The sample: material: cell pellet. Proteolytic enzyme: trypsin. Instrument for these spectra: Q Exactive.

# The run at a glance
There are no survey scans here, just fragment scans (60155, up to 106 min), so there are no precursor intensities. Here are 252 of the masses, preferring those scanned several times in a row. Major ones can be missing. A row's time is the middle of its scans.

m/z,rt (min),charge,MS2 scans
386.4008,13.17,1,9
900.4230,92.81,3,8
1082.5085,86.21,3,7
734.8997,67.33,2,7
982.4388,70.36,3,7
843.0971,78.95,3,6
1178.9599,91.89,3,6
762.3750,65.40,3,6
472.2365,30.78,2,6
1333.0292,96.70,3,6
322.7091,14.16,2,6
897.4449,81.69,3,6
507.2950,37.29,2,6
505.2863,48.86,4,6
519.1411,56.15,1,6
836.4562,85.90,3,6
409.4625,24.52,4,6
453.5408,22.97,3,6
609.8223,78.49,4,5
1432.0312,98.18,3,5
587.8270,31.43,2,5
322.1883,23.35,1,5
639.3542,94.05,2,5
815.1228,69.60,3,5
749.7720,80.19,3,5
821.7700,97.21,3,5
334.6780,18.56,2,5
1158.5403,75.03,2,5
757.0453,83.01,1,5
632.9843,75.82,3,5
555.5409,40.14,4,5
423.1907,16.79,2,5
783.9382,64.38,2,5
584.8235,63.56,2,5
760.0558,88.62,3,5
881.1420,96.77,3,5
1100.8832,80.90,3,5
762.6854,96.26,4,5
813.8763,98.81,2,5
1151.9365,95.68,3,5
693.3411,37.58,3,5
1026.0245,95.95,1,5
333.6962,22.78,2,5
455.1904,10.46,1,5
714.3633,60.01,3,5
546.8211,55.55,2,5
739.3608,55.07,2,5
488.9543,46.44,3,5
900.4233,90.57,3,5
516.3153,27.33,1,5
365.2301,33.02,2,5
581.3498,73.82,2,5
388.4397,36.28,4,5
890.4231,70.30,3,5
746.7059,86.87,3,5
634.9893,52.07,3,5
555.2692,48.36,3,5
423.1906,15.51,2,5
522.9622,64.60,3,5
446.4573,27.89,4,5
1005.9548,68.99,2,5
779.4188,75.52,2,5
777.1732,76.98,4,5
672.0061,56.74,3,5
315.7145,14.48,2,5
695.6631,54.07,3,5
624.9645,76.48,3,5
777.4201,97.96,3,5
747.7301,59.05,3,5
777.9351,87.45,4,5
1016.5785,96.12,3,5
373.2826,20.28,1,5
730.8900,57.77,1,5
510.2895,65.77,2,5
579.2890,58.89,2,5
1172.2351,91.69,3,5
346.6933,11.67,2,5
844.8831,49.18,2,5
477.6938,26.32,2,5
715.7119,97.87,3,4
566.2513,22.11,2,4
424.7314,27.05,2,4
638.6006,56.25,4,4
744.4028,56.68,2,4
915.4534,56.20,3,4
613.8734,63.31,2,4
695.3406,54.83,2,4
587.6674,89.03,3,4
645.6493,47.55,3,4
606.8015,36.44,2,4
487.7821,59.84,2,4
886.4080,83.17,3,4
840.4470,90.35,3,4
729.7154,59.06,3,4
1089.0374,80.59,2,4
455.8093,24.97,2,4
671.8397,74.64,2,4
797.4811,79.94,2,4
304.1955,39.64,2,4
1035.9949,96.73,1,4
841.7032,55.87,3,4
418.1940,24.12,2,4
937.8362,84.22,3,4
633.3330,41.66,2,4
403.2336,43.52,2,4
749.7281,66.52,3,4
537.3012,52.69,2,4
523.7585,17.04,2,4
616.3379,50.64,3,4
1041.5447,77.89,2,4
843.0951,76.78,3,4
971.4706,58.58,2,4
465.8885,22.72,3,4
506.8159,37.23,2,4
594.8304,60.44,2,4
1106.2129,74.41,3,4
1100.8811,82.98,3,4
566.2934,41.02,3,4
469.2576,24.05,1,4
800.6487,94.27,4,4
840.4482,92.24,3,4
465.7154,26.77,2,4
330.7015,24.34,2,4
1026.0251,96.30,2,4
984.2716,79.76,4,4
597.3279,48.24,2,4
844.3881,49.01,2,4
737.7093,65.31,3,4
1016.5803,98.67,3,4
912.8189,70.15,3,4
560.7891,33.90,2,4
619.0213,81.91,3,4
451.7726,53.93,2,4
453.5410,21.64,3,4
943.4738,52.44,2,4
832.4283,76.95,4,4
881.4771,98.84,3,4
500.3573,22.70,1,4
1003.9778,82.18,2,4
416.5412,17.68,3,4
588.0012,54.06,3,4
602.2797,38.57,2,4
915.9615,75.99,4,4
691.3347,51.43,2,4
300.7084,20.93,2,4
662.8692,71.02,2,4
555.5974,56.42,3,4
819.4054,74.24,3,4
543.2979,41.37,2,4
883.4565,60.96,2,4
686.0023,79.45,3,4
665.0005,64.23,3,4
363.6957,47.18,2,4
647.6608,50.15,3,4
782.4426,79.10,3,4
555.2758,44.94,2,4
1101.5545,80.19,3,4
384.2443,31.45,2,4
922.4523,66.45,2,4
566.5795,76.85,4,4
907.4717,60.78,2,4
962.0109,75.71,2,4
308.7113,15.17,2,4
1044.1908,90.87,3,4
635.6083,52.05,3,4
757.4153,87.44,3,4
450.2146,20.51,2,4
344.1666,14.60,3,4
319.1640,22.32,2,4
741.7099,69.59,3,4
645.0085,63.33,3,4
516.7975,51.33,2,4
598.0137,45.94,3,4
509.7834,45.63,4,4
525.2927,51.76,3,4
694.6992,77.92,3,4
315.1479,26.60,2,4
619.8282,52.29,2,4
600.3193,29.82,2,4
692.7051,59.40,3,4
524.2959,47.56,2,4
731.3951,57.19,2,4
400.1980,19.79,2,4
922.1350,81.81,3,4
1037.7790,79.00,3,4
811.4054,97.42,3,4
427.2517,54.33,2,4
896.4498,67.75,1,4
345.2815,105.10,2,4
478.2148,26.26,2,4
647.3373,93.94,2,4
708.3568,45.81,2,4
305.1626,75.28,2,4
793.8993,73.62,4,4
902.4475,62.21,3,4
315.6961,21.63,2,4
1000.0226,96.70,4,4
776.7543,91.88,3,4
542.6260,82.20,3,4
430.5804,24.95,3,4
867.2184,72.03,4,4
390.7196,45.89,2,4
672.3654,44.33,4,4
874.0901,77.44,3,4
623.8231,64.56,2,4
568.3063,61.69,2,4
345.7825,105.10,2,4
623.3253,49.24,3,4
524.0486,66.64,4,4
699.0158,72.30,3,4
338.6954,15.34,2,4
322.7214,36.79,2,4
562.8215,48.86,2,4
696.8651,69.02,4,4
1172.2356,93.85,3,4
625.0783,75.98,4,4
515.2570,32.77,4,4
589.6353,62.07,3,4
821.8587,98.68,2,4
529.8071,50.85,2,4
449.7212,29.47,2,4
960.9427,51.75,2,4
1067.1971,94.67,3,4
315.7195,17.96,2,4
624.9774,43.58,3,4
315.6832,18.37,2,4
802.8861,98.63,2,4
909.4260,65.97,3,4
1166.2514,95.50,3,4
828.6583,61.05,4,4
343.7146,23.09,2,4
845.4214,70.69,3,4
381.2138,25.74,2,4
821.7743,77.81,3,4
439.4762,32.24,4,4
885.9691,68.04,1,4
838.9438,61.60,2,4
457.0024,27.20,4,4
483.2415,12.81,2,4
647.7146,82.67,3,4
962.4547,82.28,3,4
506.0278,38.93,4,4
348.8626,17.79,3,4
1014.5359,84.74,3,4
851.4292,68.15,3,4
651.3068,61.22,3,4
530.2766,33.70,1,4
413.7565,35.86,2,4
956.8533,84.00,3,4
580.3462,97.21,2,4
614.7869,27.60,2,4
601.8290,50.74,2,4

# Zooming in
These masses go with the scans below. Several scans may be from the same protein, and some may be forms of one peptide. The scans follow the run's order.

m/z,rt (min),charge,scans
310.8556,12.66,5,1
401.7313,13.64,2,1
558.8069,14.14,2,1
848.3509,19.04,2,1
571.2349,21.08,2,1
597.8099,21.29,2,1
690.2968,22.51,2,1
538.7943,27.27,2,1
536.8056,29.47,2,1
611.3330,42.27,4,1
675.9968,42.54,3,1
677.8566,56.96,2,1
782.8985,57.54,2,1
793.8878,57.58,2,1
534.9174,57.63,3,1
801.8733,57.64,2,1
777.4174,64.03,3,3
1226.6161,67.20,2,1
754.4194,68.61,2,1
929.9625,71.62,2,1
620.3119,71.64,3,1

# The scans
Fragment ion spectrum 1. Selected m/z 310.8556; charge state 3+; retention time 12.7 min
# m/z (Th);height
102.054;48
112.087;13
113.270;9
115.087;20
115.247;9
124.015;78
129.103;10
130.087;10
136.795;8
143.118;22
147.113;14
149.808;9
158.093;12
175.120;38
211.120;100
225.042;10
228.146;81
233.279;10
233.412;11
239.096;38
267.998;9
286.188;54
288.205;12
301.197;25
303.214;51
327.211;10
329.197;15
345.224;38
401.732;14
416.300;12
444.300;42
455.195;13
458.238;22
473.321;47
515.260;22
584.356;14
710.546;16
Peptide call: ARTEGIRK (confidence 0.99)
Protein: Glucose/galactose-binding lipoprotein (mglB, A0A0B7GVQ8, Treponema phagedenis)
Fragment assignments: 102.054 is Imm-E, 112.087 is Imm-R-NH3, 129.103 is y1-H2O, 130.087 is y1-NH3, 147.113 is y1, 211.120 is b2-NH3, 228.146 is b2, 286.188 is y2-NH3, 301.197 is a3, 303.214 is y2, 329.197 is b3, 416.300 is y3, 458.238 is b4, 473.321 is y4, 515.260 is b5, 584.356 is y5-H2O

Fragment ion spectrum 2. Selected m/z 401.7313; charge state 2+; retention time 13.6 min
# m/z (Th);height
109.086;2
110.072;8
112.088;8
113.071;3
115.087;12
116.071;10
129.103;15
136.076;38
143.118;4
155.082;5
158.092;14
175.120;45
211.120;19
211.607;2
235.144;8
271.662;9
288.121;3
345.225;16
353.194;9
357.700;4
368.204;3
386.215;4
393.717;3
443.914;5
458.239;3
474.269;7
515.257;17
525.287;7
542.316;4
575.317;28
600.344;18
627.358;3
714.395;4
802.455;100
Against scan 1, the neutral mass is about 128.10 Da lighter. The peaks in common include scan 1's b4 and b5. Moved by the same mass: scan 1's y2 to 175.120 (y1 here), y4 to 345.225 (y3 here).
Peptide call: ARTEGIR (confidence 0.99)
Protein: Glucose/galactose-binding lipoprotein (mglB, A0A0B7GVQ8, Treponema phagedenis)
Fragment assignments: 112.088 is Imm-R-NH3, 158.092 is y1-NH3, 175.120 is y1, 211.120 is b2-NH3, 288.121 is internal TEG, 345.225 is y3, 357.700 is y6-NH3++, 458.239 is b4, 474.269 is y4, 515.257 is b5, 575.317 is y5, 714.395 is y6-NH3, 802.455 is precursor

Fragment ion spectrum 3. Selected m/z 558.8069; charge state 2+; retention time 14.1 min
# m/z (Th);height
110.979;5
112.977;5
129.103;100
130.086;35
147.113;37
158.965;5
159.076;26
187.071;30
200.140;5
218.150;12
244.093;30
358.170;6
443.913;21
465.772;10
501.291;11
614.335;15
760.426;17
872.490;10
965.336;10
Peptide call: DAGIKQTNAAK (confidence 0.99)
Protein: Glucose/galactose-binding lipoprotein (mglB, A0A0B7GVQ8, Treponema phagedenis)
Fragment assignments: 129.103 is y1-H2O, 130.086 is y1-NH3, 147.113 is y1, 159.076 is a2, 187.071 is b2, 200.140 is y2-H2O, 218.150 is y2, 244.093 is b3, 358.170 is internal TNAA, 465.772 is y9++, 501.291 is y10++, 760.426 is y7

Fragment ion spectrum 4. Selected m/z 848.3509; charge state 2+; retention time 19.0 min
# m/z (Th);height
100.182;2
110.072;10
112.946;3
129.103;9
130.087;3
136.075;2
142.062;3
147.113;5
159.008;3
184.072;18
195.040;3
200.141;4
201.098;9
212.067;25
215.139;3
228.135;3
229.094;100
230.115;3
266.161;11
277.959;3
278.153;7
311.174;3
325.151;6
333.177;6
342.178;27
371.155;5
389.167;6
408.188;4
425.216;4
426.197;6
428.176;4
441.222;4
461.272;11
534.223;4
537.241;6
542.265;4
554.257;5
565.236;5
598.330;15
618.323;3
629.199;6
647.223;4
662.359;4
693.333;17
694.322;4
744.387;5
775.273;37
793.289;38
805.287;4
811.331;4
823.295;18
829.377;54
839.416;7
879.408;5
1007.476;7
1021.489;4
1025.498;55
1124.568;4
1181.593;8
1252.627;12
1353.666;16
Peptide call: unassigned
Several fragments fit a peptide of similar m/z: NNITAGVPNSEHKGEK (2+), giving 147.113 is y1, 229.094 is b2, 333.177 is y3, 342.178 is b3, 461.272 is y4, 598.330 is y5, 1025.498 is y9, 1124.568 is y10, 1181.593 is y11, 1252.627 is y12

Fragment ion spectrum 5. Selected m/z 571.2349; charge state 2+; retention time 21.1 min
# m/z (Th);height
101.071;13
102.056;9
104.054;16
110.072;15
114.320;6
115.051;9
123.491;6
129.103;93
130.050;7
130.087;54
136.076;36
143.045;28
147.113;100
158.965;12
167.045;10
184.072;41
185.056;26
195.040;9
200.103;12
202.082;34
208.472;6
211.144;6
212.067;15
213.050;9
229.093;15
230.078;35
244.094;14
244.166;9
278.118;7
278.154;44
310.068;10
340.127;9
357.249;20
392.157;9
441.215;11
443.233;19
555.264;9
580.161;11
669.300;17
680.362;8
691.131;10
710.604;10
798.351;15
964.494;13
Peptide call: NDNENNYMK (confidence 0.99)
Protein: Outer membrane protein beta-barrel domain-containing protein (TPHV1_10245, A0A0B7GSU3, Treponema phagedenis)
Fragment assignments: 102.056 is Imm-E, 104.054 is Imm-M, 129.103 is y1-H2O, 130.087 is y1-NH3, 136.076 is Imm-Y, 147.113 is y1, 202.082 is a2, 212.067 is b2-H2O, 213.050 is b2-NH3, 229.093 is internal NN, 230.078 is b2, 244.094 is internal NE, 278.154 is y2, 392.157 is internal NNY, 441.215 is y3, 555.264 is y4, 669.300 is y5, 798.351 is y6

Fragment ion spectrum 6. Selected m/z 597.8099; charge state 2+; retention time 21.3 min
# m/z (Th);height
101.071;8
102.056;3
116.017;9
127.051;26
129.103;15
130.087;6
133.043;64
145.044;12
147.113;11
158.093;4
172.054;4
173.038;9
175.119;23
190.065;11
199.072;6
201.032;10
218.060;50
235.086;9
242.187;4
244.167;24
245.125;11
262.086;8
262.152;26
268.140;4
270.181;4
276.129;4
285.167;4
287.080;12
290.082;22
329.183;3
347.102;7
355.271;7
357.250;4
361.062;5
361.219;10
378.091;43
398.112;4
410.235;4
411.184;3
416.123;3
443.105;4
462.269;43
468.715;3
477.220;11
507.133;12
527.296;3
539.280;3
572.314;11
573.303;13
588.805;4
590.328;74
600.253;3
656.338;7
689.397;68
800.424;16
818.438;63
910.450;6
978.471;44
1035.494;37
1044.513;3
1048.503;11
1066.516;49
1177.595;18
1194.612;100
Peptide call: unknown
Several fragments fit a peptide of similar m/z: C[+57.0215]GC[+57.0215]EVQTVSR (2+), giving 175.119 is y1, 218.060 is b2, 262.152 is y2, 361.219 is y3, 378.091 is b3, 462.269 is y4, 507.133 is b4, 590.328 is y5, 689.397 is y6, 818.438 is y7, 978.471 is y8, 1035.494 is y9

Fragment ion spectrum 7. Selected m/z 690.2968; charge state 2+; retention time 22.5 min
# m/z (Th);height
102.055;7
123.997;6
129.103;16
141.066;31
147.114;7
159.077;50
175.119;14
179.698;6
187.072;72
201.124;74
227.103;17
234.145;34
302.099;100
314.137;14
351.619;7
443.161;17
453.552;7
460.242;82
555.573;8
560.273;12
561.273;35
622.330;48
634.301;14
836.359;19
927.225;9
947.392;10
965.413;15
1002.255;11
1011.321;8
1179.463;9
Peptide call: GEDIESDSSPESK (confidence 0.99)
Protein: Outer membrane protein beta-barrel domain-containing protein (TPHV1_10245, A0A0B7GSU3, Treponema phagedenis)
Fragment assignments: 102.055 is Imm-E, 129.103 is y1-H2O, 147.114 is y1, 159.077 is a2, 187.072 is b2, 227.103 is internal PE, 234.145 is y2, 302.099 is b3, 314.137 is internal SPE, 460.242 is y4, 634.301 is y6, 836.359 is y8, 947.392 is y9-H2O, 965.413 is y9

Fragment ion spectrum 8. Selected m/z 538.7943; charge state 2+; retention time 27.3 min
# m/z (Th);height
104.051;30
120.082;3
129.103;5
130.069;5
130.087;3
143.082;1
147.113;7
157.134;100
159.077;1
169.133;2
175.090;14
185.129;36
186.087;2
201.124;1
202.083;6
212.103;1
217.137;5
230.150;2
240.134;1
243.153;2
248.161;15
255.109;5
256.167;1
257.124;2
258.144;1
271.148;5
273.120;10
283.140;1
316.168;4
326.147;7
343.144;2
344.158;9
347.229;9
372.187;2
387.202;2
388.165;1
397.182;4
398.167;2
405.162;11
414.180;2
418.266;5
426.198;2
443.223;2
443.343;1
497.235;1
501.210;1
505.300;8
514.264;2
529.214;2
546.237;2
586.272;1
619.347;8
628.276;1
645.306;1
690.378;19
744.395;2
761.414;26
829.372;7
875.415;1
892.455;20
Peptide call: AIMAANSAVTK (confidence 0.99)
Protein: Glucose/galactose-binding lipoprotein (mglB, A0A0B7GVQ8, Treponema phagedenis)
Fragment assignments: 104.051 is Imm-M, 129.103 is y1-H2O, 130.087 is y1-NH3, 143.082 is internal AA, 147.113 is y1, 157.134 is a2, 159.077 is internal SA, 185.129 is b2, 186.087 is internal AN, 201.124 is internal VT, 202.083 is internal NS, 230.150 is y2-H2O, 240.134 is internal SAV-H2O, 248.161 is y2, 255.109 is internal ANS-H2O, 257.124 is internal AAN, 258.144 is internal SAV, 273.120 is internal ANS, 316.168 is b3, 344.158 is internal AANS, 347.229 is y3, 372.187 is internal NSAV, 387.202 is b4, 388.165 is internal MAAN, 418.266 is y4, 505.300 is y5, 619.347 is y6, 690.378 is y7, 744.395 is y8-NH3, 761.414 is y8, 892.455 is y9

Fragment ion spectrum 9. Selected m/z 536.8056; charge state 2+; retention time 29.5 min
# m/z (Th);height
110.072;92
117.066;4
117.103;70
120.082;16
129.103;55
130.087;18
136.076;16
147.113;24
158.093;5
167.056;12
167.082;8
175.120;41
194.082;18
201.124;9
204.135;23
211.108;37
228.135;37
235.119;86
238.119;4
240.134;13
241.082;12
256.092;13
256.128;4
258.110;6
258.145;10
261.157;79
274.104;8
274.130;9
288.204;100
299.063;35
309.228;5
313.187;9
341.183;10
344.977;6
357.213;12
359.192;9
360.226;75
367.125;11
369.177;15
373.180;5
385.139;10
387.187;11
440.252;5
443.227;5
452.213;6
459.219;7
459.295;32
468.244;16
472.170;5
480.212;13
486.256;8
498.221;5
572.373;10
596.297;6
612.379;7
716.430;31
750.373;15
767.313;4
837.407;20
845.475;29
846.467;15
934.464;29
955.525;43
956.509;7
Peptide call: VQEGSIVVGGK (confidence 0.99)
Protein: Glucose/galactose-binding lipoprotein (mglB, A0A0B7GVQ8, Treponema phagedenis)
Fragment assignments: 129.103 is y1-H2O, 130.087 is y1-NH3, 147.113 is y1, 204.135 is y2, 211.108 is b2-NH3, 228.135 is b2, 240.134 is internal GSI-H2O, 256.092 is internal EGS-H2O, 258.145 is internal GSI, 261.157 is y3, 274.104 is internal EGS, 313.187 is internal VVGG, 357.213 is internal GSIV, 360.226 is y4, 387.187 is internal EGSI, 459.295 is y5, 572.373 is y6, 716.430 is y8, 845.475 is y9, 955.525 is y10-H2O, 956.509 is y10-NH3

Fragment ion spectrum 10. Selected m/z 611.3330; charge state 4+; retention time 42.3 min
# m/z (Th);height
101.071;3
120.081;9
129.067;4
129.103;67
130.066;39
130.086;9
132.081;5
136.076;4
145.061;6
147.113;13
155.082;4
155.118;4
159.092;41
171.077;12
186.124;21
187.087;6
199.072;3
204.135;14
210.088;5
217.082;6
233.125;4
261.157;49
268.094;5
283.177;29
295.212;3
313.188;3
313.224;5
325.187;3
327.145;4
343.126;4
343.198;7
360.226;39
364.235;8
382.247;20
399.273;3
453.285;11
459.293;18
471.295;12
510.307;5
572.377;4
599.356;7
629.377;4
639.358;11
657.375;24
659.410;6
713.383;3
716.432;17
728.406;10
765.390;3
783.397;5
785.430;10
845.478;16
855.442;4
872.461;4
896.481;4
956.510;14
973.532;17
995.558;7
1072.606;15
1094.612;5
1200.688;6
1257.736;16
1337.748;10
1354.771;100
Against scan 9, the neutral mass is about 1369.71 Da heavier. Shared peaks include that scan's y1, y2, y3, y4, y5, y6, y8 and y9.
Peptide call: KALGTWAGSTDPGKVQEGSIVVGGK (confidence 0.99)
Protein: Glucose/galactose-binding lipoprotein (mglB, A0A0B7GVQ8, Treponema phagedenis)
Fragment assignments: 101.071 is Imm-Q, 129.067 is internal AG, 129.103 is y1-H2O, 130.086 is y1-NH3, 145.061 is internal GS, 147.113 is y1, 155.082 is internal PG, 159.092 is Imm-W, 186.124 is y2-H2O, 199.072 is internal TD-H2O, 204.135 is y2, 217.082 is internal TD, 261.157 is y3, 283.177 is internal PGK, 295.212 is b3-H2O, 313.188 is internal VVGG, 313.224 is b3, 343.198 is y4-NH3, 360.226 is y4, 382.247 is internal PGKV, 453.285 is b5-H2O, 459.293 is y5, 471.295 is b5, 510.307 is internal PGKVQ, 572.377 is y6, 629.377 is a6, 639.358 is b6-H2O, 657.375 is b6, 659.410 is y7, 716.432 is y8, 728.406 is b7, 785.430 is b8, 845.478 is y9, 855.442 is b9-NH3, 872.461 is b9, 956.510 is y10-NH3, 973.532 is y10, 1072.606 is y11, 1200.688 is y12, 1337.748 is y14-NH3, 1354.771 is y14

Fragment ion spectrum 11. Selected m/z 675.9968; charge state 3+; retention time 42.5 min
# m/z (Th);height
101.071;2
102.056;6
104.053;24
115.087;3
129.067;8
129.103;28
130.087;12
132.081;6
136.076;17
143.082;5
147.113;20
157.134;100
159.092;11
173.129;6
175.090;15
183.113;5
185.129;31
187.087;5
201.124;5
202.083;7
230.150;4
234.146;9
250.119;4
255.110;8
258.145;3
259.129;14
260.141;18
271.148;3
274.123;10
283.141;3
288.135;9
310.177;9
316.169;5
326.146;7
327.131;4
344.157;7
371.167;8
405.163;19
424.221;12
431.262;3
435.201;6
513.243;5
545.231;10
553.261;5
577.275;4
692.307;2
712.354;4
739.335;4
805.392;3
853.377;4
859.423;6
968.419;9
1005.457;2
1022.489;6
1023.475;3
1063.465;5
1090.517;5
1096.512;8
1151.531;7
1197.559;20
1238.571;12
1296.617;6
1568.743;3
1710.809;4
Relative to scan 8, this peptide measures about 949.39 Da heavier. Recurring here: scan 8's b2, b3 and y1. Moved by the same mass: scan 8's y2 to 1197.559 (y9 here), y3 to 1296.617 (y10 here), y6 to 1568.743 (y13 here), y8 to 1710.809 (y15 here).
Peptide call: AIMAANSAVTKDNWENYK (confidence 0.99)
Protein: Glucose/galactose-binding lipoprotein (mglB, A0A0B7GVQ8, Treponema phagedenis)
Fragment assignments: 102.056 is Imm-E, 104.053 is Imm-M, 115.087 is internal AA-CO, 129.103 is y1-H2O, 130.087 is y1-NH3, 136.076 is Imm-Y, 143.082 is internal AA, 147.113 is y1, 157.134 is a2, 159.092 is Imm-W, 173.129 is internal VT-CO, 183.113 is internal VT-H2O, 185.129 is b2, 201.124 is internal VT, 202.083 is internal NS, 230.150 is internal TK, 258.145 is internal SAV, 274.123 is internal MAA, 310.177 is y2, 316.169 is b3, 344.157 is internal AANS, 424.221 is y3, 553.261 is y4, 712.354 is b8-H2O, 739.335 is y5, 853.377 is y6, 968.419 is y7, 1096.512 is y8, 1197.559 is y9, 1296.617 is y10, 1568.743 is y13, 1710.809 is y15
Probably co-isolated: TWEELDAAC[+57.0215]QK (2+), giving 288.135 is b2, 435.201 is y3, 577.275 is y5, 692.307 is y6, 805.392 is y7

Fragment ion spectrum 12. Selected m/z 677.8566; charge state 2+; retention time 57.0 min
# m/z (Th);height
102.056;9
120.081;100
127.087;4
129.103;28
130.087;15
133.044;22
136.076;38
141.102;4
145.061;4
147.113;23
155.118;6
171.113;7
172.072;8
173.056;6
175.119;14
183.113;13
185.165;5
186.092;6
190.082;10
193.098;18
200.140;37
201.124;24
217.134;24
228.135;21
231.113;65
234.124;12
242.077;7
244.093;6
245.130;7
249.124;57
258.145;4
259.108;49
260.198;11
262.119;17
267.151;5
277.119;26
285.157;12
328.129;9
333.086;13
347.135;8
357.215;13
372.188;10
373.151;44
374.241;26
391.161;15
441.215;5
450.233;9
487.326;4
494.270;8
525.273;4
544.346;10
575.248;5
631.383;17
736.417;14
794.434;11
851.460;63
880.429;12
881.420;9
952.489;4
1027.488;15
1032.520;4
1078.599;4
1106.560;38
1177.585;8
Peptide call: EFNIGYSGINIK (confidence 0.99)
Protein: Outer membrane protein beta-barrel domain-containing protein (TPHV1_10245, A0A0B7GSU3, Treponema phagedenis)
Fragment assignments: 102.056 is a1, 120.081 is Imm-F, 129.103 is y1-H2O, 130.087 is y1-NH3, 136.076 is Imm-Y, 145.061 is internal SG, 147.113 is y1, 171.113 is internal IG, 200.140 is internal NI-CO, 228.135 is internal NI, 234.124 is internal FN-CO, 249.124 is a2, 258.145 is internal SGI, 259.108 is b2-H2O, 260.198 is y2, 262.119 is internal FN, 277.119 is b2, 285.157 is internal NIG, 357.215 is y3-NH3, 372.188 is internal SGIN, 373.151 is b3-H2O, 374.241 is y3, 391.161 is b3, 487.326 is y4, 544.346 is y5, 631.383 is y6, 851.460 is y8, 1078.599 is y10
Probably co-isolated: DGC[+57.0215]LNFFAGPTDNKFTAR (3+), giving 173.056 is b2, 175.119 is y1, 333.086 is b3, 494.270 is y4, 952.489 is y8, 1106.560 is y10

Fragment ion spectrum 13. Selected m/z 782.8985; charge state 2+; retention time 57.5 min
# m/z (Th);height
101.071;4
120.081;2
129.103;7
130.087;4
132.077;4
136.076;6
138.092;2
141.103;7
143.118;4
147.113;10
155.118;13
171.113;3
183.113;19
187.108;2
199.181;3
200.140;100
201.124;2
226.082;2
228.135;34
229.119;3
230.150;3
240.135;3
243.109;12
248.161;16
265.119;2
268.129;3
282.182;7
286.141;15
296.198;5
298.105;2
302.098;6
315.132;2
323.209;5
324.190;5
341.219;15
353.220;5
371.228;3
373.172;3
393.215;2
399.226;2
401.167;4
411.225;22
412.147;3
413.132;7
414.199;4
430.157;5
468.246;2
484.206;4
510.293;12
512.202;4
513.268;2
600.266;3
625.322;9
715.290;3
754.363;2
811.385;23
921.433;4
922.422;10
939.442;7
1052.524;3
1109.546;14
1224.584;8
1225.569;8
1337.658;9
Peptide call: NLLDGLQGEDVYTK (confidence 0.99)
Protein: Glucose/galactose-binding lipoprotein (mglB, A0A0B7GVQ8, Treponema phagedenis)
Fragment assignments: 101.071 is Imm-Q, 129.103 is y1-H2O, 130.087 is y1-NH3, 136.076 is Imm-Y, 143.118 is internal GL-CO, 147.113 is y1, 171.113 is internal GL, 200.140 is a2, 201.124 is internal LD-CO, 228.135 is b2, 229.119 is internal LD, 230.150 is y2-H2O, 248.161 is y2, 265.119 is internal YT, 286.141 is internal LDG, 302.098 is internal GED, 315.132 is internal QGE, 323.209 is b3-H2O, 324.190 is b3-NH3, 341.219 is b3, 393.215 is y3-H2O, 399.226 is internal LLDG, 401.167 is internal GEDV, 411.225 is y3, 414.199 is internal DGLQ, 430.157 is internal QGED, 510.293 is y4, 513.268 is b5, 625.322 is y5, 754.363 is y6, 811.385 is y7, 921.433 is y8-H2O, 922.422 is y8-NH3, 939.442 is y8, 1052.524 is y9, 1109.546 is y10, 1224.584 is y11, 1337.658 is y12

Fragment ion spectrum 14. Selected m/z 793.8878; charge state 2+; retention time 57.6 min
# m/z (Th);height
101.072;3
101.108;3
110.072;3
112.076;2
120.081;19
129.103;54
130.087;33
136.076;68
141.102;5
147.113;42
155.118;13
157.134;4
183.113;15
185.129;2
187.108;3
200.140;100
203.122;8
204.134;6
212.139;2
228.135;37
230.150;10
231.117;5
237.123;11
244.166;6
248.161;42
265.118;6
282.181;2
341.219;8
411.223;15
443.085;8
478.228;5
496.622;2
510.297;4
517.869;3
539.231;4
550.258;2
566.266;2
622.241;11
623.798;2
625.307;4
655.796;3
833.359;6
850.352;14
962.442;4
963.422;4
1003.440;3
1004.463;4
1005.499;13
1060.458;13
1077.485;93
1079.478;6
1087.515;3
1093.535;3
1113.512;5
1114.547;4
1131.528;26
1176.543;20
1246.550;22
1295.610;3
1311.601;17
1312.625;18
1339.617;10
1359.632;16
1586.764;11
Compared with scan 13, the neutral mass is about 21.98 Da heavier. The peaks in common include scan 13's b2, b3, y1, y2, y3 and y4. Shifted by that mass: scan 13's y7 to 833.359, y10 to 1131.528, y11 to 1246.550, y12 to 1359.632.
Peptide call: NLLDGLQGEDVYTK plus a sodium ion in place of a proton (+21.982 Da), site not determined (confidence 0.90)
Protein: Glucose/galactose-binding lipoprotein (mglB, A0A0B7GVQ8, Treponema phagedenis)
Fragment assignments: 101.072 is Imm-Q, 101.108 is Imm-K, 129.103 is y1-H2O, 130.087 is y1-NH3, 136.076 is Imm-Y, 147.113 is y1, 200.140 is a2, 228.135 is b2, 230.150 is y2-H2O, 237.123 is internal YT-CO, 248.161 is y2, 265.118 is internal YT, 341.219 is b3, 411.223 is y3, 510.297 is y4, 566.266 is y10++, 625.307 is y5, 833.359 is y7, 962.442 is b9, 1060.458 is b10-NH3, 1077.485 is b10, 1113.512 is y10-H2O, 1131.528 is y10, 1176.543 is b11, 1246.550 is y11, 1339.617 is b12, 1359.632 is y12, 1586.764 is precursor

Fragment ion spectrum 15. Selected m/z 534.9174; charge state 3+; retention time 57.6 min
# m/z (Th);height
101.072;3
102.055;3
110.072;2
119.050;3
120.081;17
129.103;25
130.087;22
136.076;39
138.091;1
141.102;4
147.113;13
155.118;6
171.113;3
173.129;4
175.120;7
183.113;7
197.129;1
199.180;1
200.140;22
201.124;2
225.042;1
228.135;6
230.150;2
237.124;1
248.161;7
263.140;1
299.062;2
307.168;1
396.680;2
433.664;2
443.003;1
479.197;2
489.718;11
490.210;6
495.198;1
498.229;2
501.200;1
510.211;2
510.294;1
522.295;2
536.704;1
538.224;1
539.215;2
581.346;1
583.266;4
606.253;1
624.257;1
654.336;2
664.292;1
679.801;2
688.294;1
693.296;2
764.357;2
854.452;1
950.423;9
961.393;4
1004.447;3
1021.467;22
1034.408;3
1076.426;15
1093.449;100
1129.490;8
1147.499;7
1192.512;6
Peptide call: NLLDGLQGEDVYTK plus a calcium ion in place of two protons (+37.947 Da), site not determined (confidence 0.40)
Protein: Glucose/galactose-binding lipoprotein (mglB, A0A0B7GVQ8, Treponema phagedenis), if the peptide is right
Fragment assignments: 101.072 is Imm-Q, 102.055 is Imm-E, 129.103 is y1-H2O, 130.087 is y1-NH3, 136.076 is Imm-Y, 147.113 is y1, 171.113 is internal GL, 200.140 is a2, 228.135 is b2, 230.150 is y2-H2O, 248.161 is y2, 263.140 is internal VY, 510.294 is y4, 664.292 is b6, 679.801 is y12-NH3++, 961.393 is b9-NH3, 1076.426 is b10-NH3, 1093.449 is b10, 1192.512 is b11

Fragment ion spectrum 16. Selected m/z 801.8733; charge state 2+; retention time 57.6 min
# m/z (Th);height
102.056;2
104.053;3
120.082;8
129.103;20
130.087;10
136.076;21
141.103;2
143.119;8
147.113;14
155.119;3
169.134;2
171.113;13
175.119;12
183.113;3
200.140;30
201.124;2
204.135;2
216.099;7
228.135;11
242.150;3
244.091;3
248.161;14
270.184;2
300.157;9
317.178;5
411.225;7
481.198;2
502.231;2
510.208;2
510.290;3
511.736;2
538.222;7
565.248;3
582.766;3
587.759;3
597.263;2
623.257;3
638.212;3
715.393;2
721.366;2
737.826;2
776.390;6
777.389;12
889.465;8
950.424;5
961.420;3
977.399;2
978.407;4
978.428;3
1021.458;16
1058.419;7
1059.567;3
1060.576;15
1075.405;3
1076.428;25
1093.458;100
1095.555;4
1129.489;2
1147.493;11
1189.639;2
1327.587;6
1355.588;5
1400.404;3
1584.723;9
Against scan 13, this peptide measures about 37.95 Da heavier. The peaks in common include scan 13's b2, y1, y2, y3 and y4. Moved by the same mass: scan 13's y8 to 977.399, y10 to 1147.493.
Peptide call: NLLDGLQGEDVYTK plus a calcium ion in place of two protons (+37.947 Da), site not determined (confidence 0.90)
Protein: Glucose/galactose-binding lipoprotein (mglB, A0A0B7GVQ8, Treponema phagedenis)
Fragment assignments: 129.103 is y1-H2O, 130.087 is y1-NH3, 136.076 is Imm-Y, 143.119 is internal GL-CO, 147.113 is y1, 171.113 is internal GL, 200.140 is a2, 228.135 is b2, 242.150 is internal LQ, 248.161 is y2, 411.225 is y3, 510.290 is y4, 565.248 is y10-H2O++, 623.257 is y11-NH3++, 950.424 is a9, 977.399 is y8, 978.428 is b9, 1076.428 is b10-NH3, 1093.458 is b10, 1129.489 is y10-H2O, 1147.493 is y10, 1327.587 is a12, 1355.588 is b12

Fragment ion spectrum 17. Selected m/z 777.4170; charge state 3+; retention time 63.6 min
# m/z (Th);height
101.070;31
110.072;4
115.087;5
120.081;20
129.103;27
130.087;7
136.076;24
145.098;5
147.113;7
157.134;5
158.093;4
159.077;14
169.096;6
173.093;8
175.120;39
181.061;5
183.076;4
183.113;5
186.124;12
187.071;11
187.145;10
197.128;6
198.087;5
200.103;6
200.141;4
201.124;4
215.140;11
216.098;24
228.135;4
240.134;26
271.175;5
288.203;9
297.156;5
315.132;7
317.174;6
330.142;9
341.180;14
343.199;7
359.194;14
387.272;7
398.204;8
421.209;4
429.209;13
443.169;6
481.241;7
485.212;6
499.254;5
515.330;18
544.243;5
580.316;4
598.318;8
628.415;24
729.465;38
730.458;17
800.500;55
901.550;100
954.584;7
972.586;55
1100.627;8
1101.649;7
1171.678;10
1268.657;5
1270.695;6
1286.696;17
Peptide call: GSLTGTVSQNVDAQATATLQVLR (confidence 0.99)
Protein: Glucose/galactose-binding lipoprotein (mglB, A0A0B7GVQ8, Treponema phagedenis)
Fragment assignments: 101.070 is Imm-Q, 145.098 is internal AT-CO, 158.093 is y1-NH3, 159.077 is internal TG, 173.093 is internal AT, 175.120 is y1, 183.113 is internal SL-H2O, 187.071 is internal DA, 187.145 is internal LT-CO, 197.128 is internal LT-H2O, 198.087 is internal SQ-H2O, 200.103 is internal AQ, 200.141 is internal QV-CO, 201.124 is internal SL, 215.140 is internal LT, 216.098 is internal SQ, 228.135 is internal QV, 240.134 is b3-H2O, 271.175 is y2-NH3, 288.203 is y2, 315.132 is internal DAQ, 330.142 is internal SQN, 341.180 is b4-H2O, 343.199 is internal TLQ, 359.194 is b4, 387.272 is y3, 398.204 is b5-H2O, 429.209 is internal VSQN, 499.254 is b6-H2O, 515.330 is y4, 598.318 is b7-H2O, 628.415 is y5, 729.465 is y6, 800.500 is y7, 901.550 is y8, 954.584 is y9-H2O, 972.586 is y9, 1171.678 is y11

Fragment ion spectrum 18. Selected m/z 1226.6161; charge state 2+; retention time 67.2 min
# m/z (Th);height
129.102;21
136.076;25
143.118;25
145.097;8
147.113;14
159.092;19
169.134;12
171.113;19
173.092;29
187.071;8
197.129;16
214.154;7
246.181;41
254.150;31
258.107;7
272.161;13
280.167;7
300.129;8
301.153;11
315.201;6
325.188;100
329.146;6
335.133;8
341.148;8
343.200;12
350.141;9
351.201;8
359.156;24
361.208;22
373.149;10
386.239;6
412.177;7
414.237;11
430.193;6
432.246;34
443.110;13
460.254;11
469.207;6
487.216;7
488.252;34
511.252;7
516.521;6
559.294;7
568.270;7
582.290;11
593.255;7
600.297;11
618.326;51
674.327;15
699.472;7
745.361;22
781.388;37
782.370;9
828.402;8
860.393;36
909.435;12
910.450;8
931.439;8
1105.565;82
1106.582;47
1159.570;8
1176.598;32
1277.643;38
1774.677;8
Peptide call: GITAADAYGNQITAPVQYWADVK (confidence 0.99)
Protein: Glucose/galactose-binding lipoprotein (mglB, A0A0B7GVQ8, Treponema phagedenis)
Fragment assignments: 129.102 is y1-H2O, 136.076 is Imm-Y, 143.118 is a2, 145.097 is internal TA-CO, 147.113 is y1, 159.092 is Imm-W, 169.134 is internal PV-CO, 171.113 is b2, 173.092 is internal TA, 187.071 is internal AD, 197.129 is internal PV, 246.181 is y2, 254.150 is b3-H2O, 258.107 is internal AAD, 272.161 is b3, 300.129 is internal GNQ, 315.201 is a4, 325.188 is b4-H2O, 329.146 is internal AADA, 335.133 is internal YGN, 343.200 is b4, 359.156 is internal TAAD, 361.208 is y3, 373.149 is internal WAD, 386.239 is a5, 414.237 is b5, 432.246 is y4, 488.252 is internal PVQY, 511.252 is b6-H2O, 582.290 is b7-H2O, 600.297 is b7, 618.326 is y5, 674.327 is internal PVQYW, 745.361 is b8-H2O, 781.388 is y6, 909.435 is y7, 1105.565 is y9, 1159.570 is y10-NH3, 1176.598 is y10, 1277.643 is y11

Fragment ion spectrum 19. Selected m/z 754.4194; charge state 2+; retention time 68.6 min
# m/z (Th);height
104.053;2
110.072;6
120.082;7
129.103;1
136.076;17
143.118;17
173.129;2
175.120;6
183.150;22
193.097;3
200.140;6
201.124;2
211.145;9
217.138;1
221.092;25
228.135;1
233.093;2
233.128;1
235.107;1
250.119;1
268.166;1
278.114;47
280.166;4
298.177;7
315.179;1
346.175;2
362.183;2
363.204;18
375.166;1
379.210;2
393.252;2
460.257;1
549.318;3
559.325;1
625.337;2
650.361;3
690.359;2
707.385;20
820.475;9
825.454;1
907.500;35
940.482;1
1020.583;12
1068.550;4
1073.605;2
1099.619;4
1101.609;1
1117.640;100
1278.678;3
Peptide call: YGGIPLSLGTGLGFR (confidence 0.99)
Protein: Outer membrane protein beta-barrel domain-containing protein (TPHV1_10245, A0A0B7GSU3, Treponema phagedenis)
Fragment assignments: 120.082 is Imm-F, 136.076 is Imm-Y, 173.129 is internal LS-CO, 175.120 is y1, 183.150 is internal IP-CO, 193.097 is a2, 201.124 is internal LS, 211.145 is internal IP, 221.092 is b2, 228.135 is internal GGI, 250.119 is a3, 268.166 is internal GIP, 278.114 is b3, 280.166 is internal PLS-H2O, 298.177 is internal PLS, 362.183 is y3-NH3, 379.210 is y3, 549.318 is y5, 559.325 is y11++, 650.361 is y6, 690.359 is y7-NH3, 707.385 is y7, 820.475 is y8, 907.500 is y9, 1020.583 is y10, 1099.619 is y11-H2O, 1117.640 is y11

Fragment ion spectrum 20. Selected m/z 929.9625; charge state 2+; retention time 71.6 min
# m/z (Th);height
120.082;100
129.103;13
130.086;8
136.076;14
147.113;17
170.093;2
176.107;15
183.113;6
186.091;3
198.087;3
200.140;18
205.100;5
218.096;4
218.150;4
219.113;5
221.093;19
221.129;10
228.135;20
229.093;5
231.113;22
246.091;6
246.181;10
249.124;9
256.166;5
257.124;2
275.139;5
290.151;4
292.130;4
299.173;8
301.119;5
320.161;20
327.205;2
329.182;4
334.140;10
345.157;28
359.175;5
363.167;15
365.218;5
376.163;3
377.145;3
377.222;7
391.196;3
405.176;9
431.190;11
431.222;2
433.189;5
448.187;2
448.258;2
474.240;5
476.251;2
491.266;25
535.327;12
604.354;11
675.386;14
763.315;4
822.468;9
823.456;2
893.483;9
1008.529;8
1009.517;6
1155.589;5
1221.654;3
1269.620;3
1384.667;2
Peptide call: FTNLNNFDAFAINMVK (confidence 0.99)
Protein: Glucose/galactose-binding lipoprotein (mglB, A0A0B7GVQ8, Treponema phagedenis)
Fragment assignments: 120.082 is Imm-F, 129.103 is y1-H2O, 130.086 is y1-NH3, 147.113 is y1, 200.140 is internal NL-CO, 218.096 is internal NM-CO, 219.113 is internal AF, 221.129 is a2, 228.135 is internal NL, 229.093 is internal NN, 231.113 is b2-H2O, 246.091 is internal NM, 246.181 is y2, 249.124 is b2, 290.151 is internal AFA, 299.173 is internal AIN, 329.182 is internal TNL, 334.140 is internal FDA, 345.157 is b3-H2O, 359.175 is internal INM, 363.167 is b3, 376.163 is internal NNF, 377.145 is internal NFD, 377.222 is y3, 405.176 is internal DAFA, 448.258 is a4, 474.240 is y4-NH3, 476.251 is b4, 491.266 is y4, 604.354 is y5, 675.386 is y6, 893.483 is y8, 1008.529 is y9, 1155.589 is y10, 1269.620 is y11
Probably co-isolated: YGVVAFGSSLDQVGLFAK (2+), giving 218.150 is y2, 221.093 is b2, 320.161 is b3, 365.218 is y3, 535.327 is y5, 1221.654 is y12

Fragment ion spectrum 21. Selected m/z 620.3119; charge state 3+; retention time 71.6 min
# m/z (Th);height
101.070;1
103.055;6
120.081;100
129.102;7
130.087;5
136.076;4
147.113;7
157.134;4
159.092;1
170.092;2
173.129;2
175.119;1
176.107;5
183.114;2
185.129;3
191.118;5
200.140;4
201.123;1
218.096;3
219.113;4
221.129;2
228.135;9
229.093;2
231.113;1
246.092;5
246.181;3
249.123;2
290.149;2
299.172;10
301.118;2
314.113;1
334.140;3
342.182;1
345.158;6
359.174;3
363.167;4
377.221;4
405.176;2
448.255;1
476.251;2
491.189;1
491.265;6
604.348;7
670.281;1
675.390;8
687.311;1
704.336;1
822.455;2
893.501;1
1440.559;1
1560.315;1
The same neutral mass as scan 20, in a different charge state and at about the same time. The peaks in common include scan 20's b4, y1, y2, y3, y4, y5, y6 and y8.
Peptide call: FTNLNNFDAFAINMVK (confidence 0.99)
Protein: Glucose/galactose-binding lipoprotein (mglB, A0A0B7GVQ8, Treponema phagedenis)
Fragment assignments: 120.081 is Imm-F, 129.102 is y1-H2O, 130.087 is y1-NH3, 147.113 is y1, 157.134 is internal AI-CO, 185.129 is internal AI, 191.118 is internal AF-CO, 200.140 is internal NL-CO, 218.096 is internal NM-CO, 219.113 is internal AF, 221.129 is a2, 228.135 is internal NL, 229.093 is internal NN, 231.113 is b2-H2O, 246.092 is internal NM, 246.181 is y2, 249.123 is b2, 290.149 is internal AFA, 299.172 is internal AIN, 334.140 is internal FDA, 345.158 is b3-H2O, 359.174 is internal INM, 363.167 is b3, 377.221 is y3, 405.176 is internal DAFA, 448.255 is a4, 476.251 is b4, 491.189 is internal NNFD, 491.265 is y4, 604.348 is y5, 675.390 is y6, 687.311 is b6-NH3, 704.336 is b6, 822.455 is y7, 893.501 is y8

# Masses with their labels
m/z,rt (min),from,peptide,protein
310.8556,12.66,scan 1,ARTEGIRK,mglB
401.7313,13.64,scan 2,ARTEGIR,mglB
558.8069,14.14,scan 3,DAGIKQTNAAK,mglB
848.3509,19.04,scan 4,unknown,-
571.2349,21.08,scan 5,NDNENNYMK,Outer membrane protein beta-barrel domain-containing protein (A0A0B7GSU3)
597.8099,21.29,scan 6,unknown,-
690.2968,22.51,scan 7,GEDIESDSSPESK,Outer membrane protein beta-barrel domain-containing protein (A0A0B7GSU3)
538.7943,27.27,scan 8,AIMAANSAVTK,mglB
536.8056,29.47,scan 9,VQEGSIVVGGK,mglB
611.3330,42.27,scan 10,KALGTWAGSTDPGKVQEGSIVVGGK,mglB
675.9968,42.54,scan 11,AIMAANSAVTKDNWENYK,mglB
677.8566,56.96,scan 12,EFNIGYSGINIK,Outer membrane protein beta-barrel domain-containing protein (A0A0B7GSU3)
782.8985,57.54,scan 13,NLLDGLQGEDVYTK,mglB
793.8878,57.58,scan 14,NLLDGLQGEDVYTK + a sodium ion in place of a proton (+21.982 Da) (site open),mglB
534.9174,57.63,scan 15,NLLDGLQGEDVYTK with a calcium ion in place of two protons (+37.947 Da); the site is not settled (only a guess),"mglB, if the peptide is right"
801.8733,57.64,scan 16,"NLLDGLQGEDVYTK, carrying a calcium ion in place of two protons (+37.947 Da) at an undetermined site",mglB
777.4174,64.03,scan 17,GSLTGTVSQNVDAQATATLQVLR,mglB
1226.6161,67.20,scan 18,GITAADAYGNQITAPVQYWADVK,mglB
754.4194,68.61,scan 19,YGGIPLSLGTGLGFR,Outer membrane protein beta-barrel domain-containing protein (A0A0B7GSU3)
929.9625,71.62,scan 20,FTNLNNFDAFAINMVK,mglB
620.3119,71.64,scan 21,FTNLNNFDAFAINMVK,mglB

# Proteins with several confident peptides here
- Scans 1, 2, 3, 8, 9, 10, 11, 13, 14, 16, 17, 18, 20 and 21: 11 peptides of Glucose/galactose-binding lipoprotein (mglB, A0A0B7GVQ8, Treponema phagedenis). These scans cover residues 116-147, 229-306, 311-321 and 372-387 of its 400 residues. Scan 15 may belong here too.
- Scans 5, 7, 12 and 19: 4 peptides of Outer membrane protein beta-barrel domain-containing protein (TPHV1_10245, A0A0B7GSU3, Treponema phagedenis). These scans cover residues 14-38 and 64-87 of its 198 residues.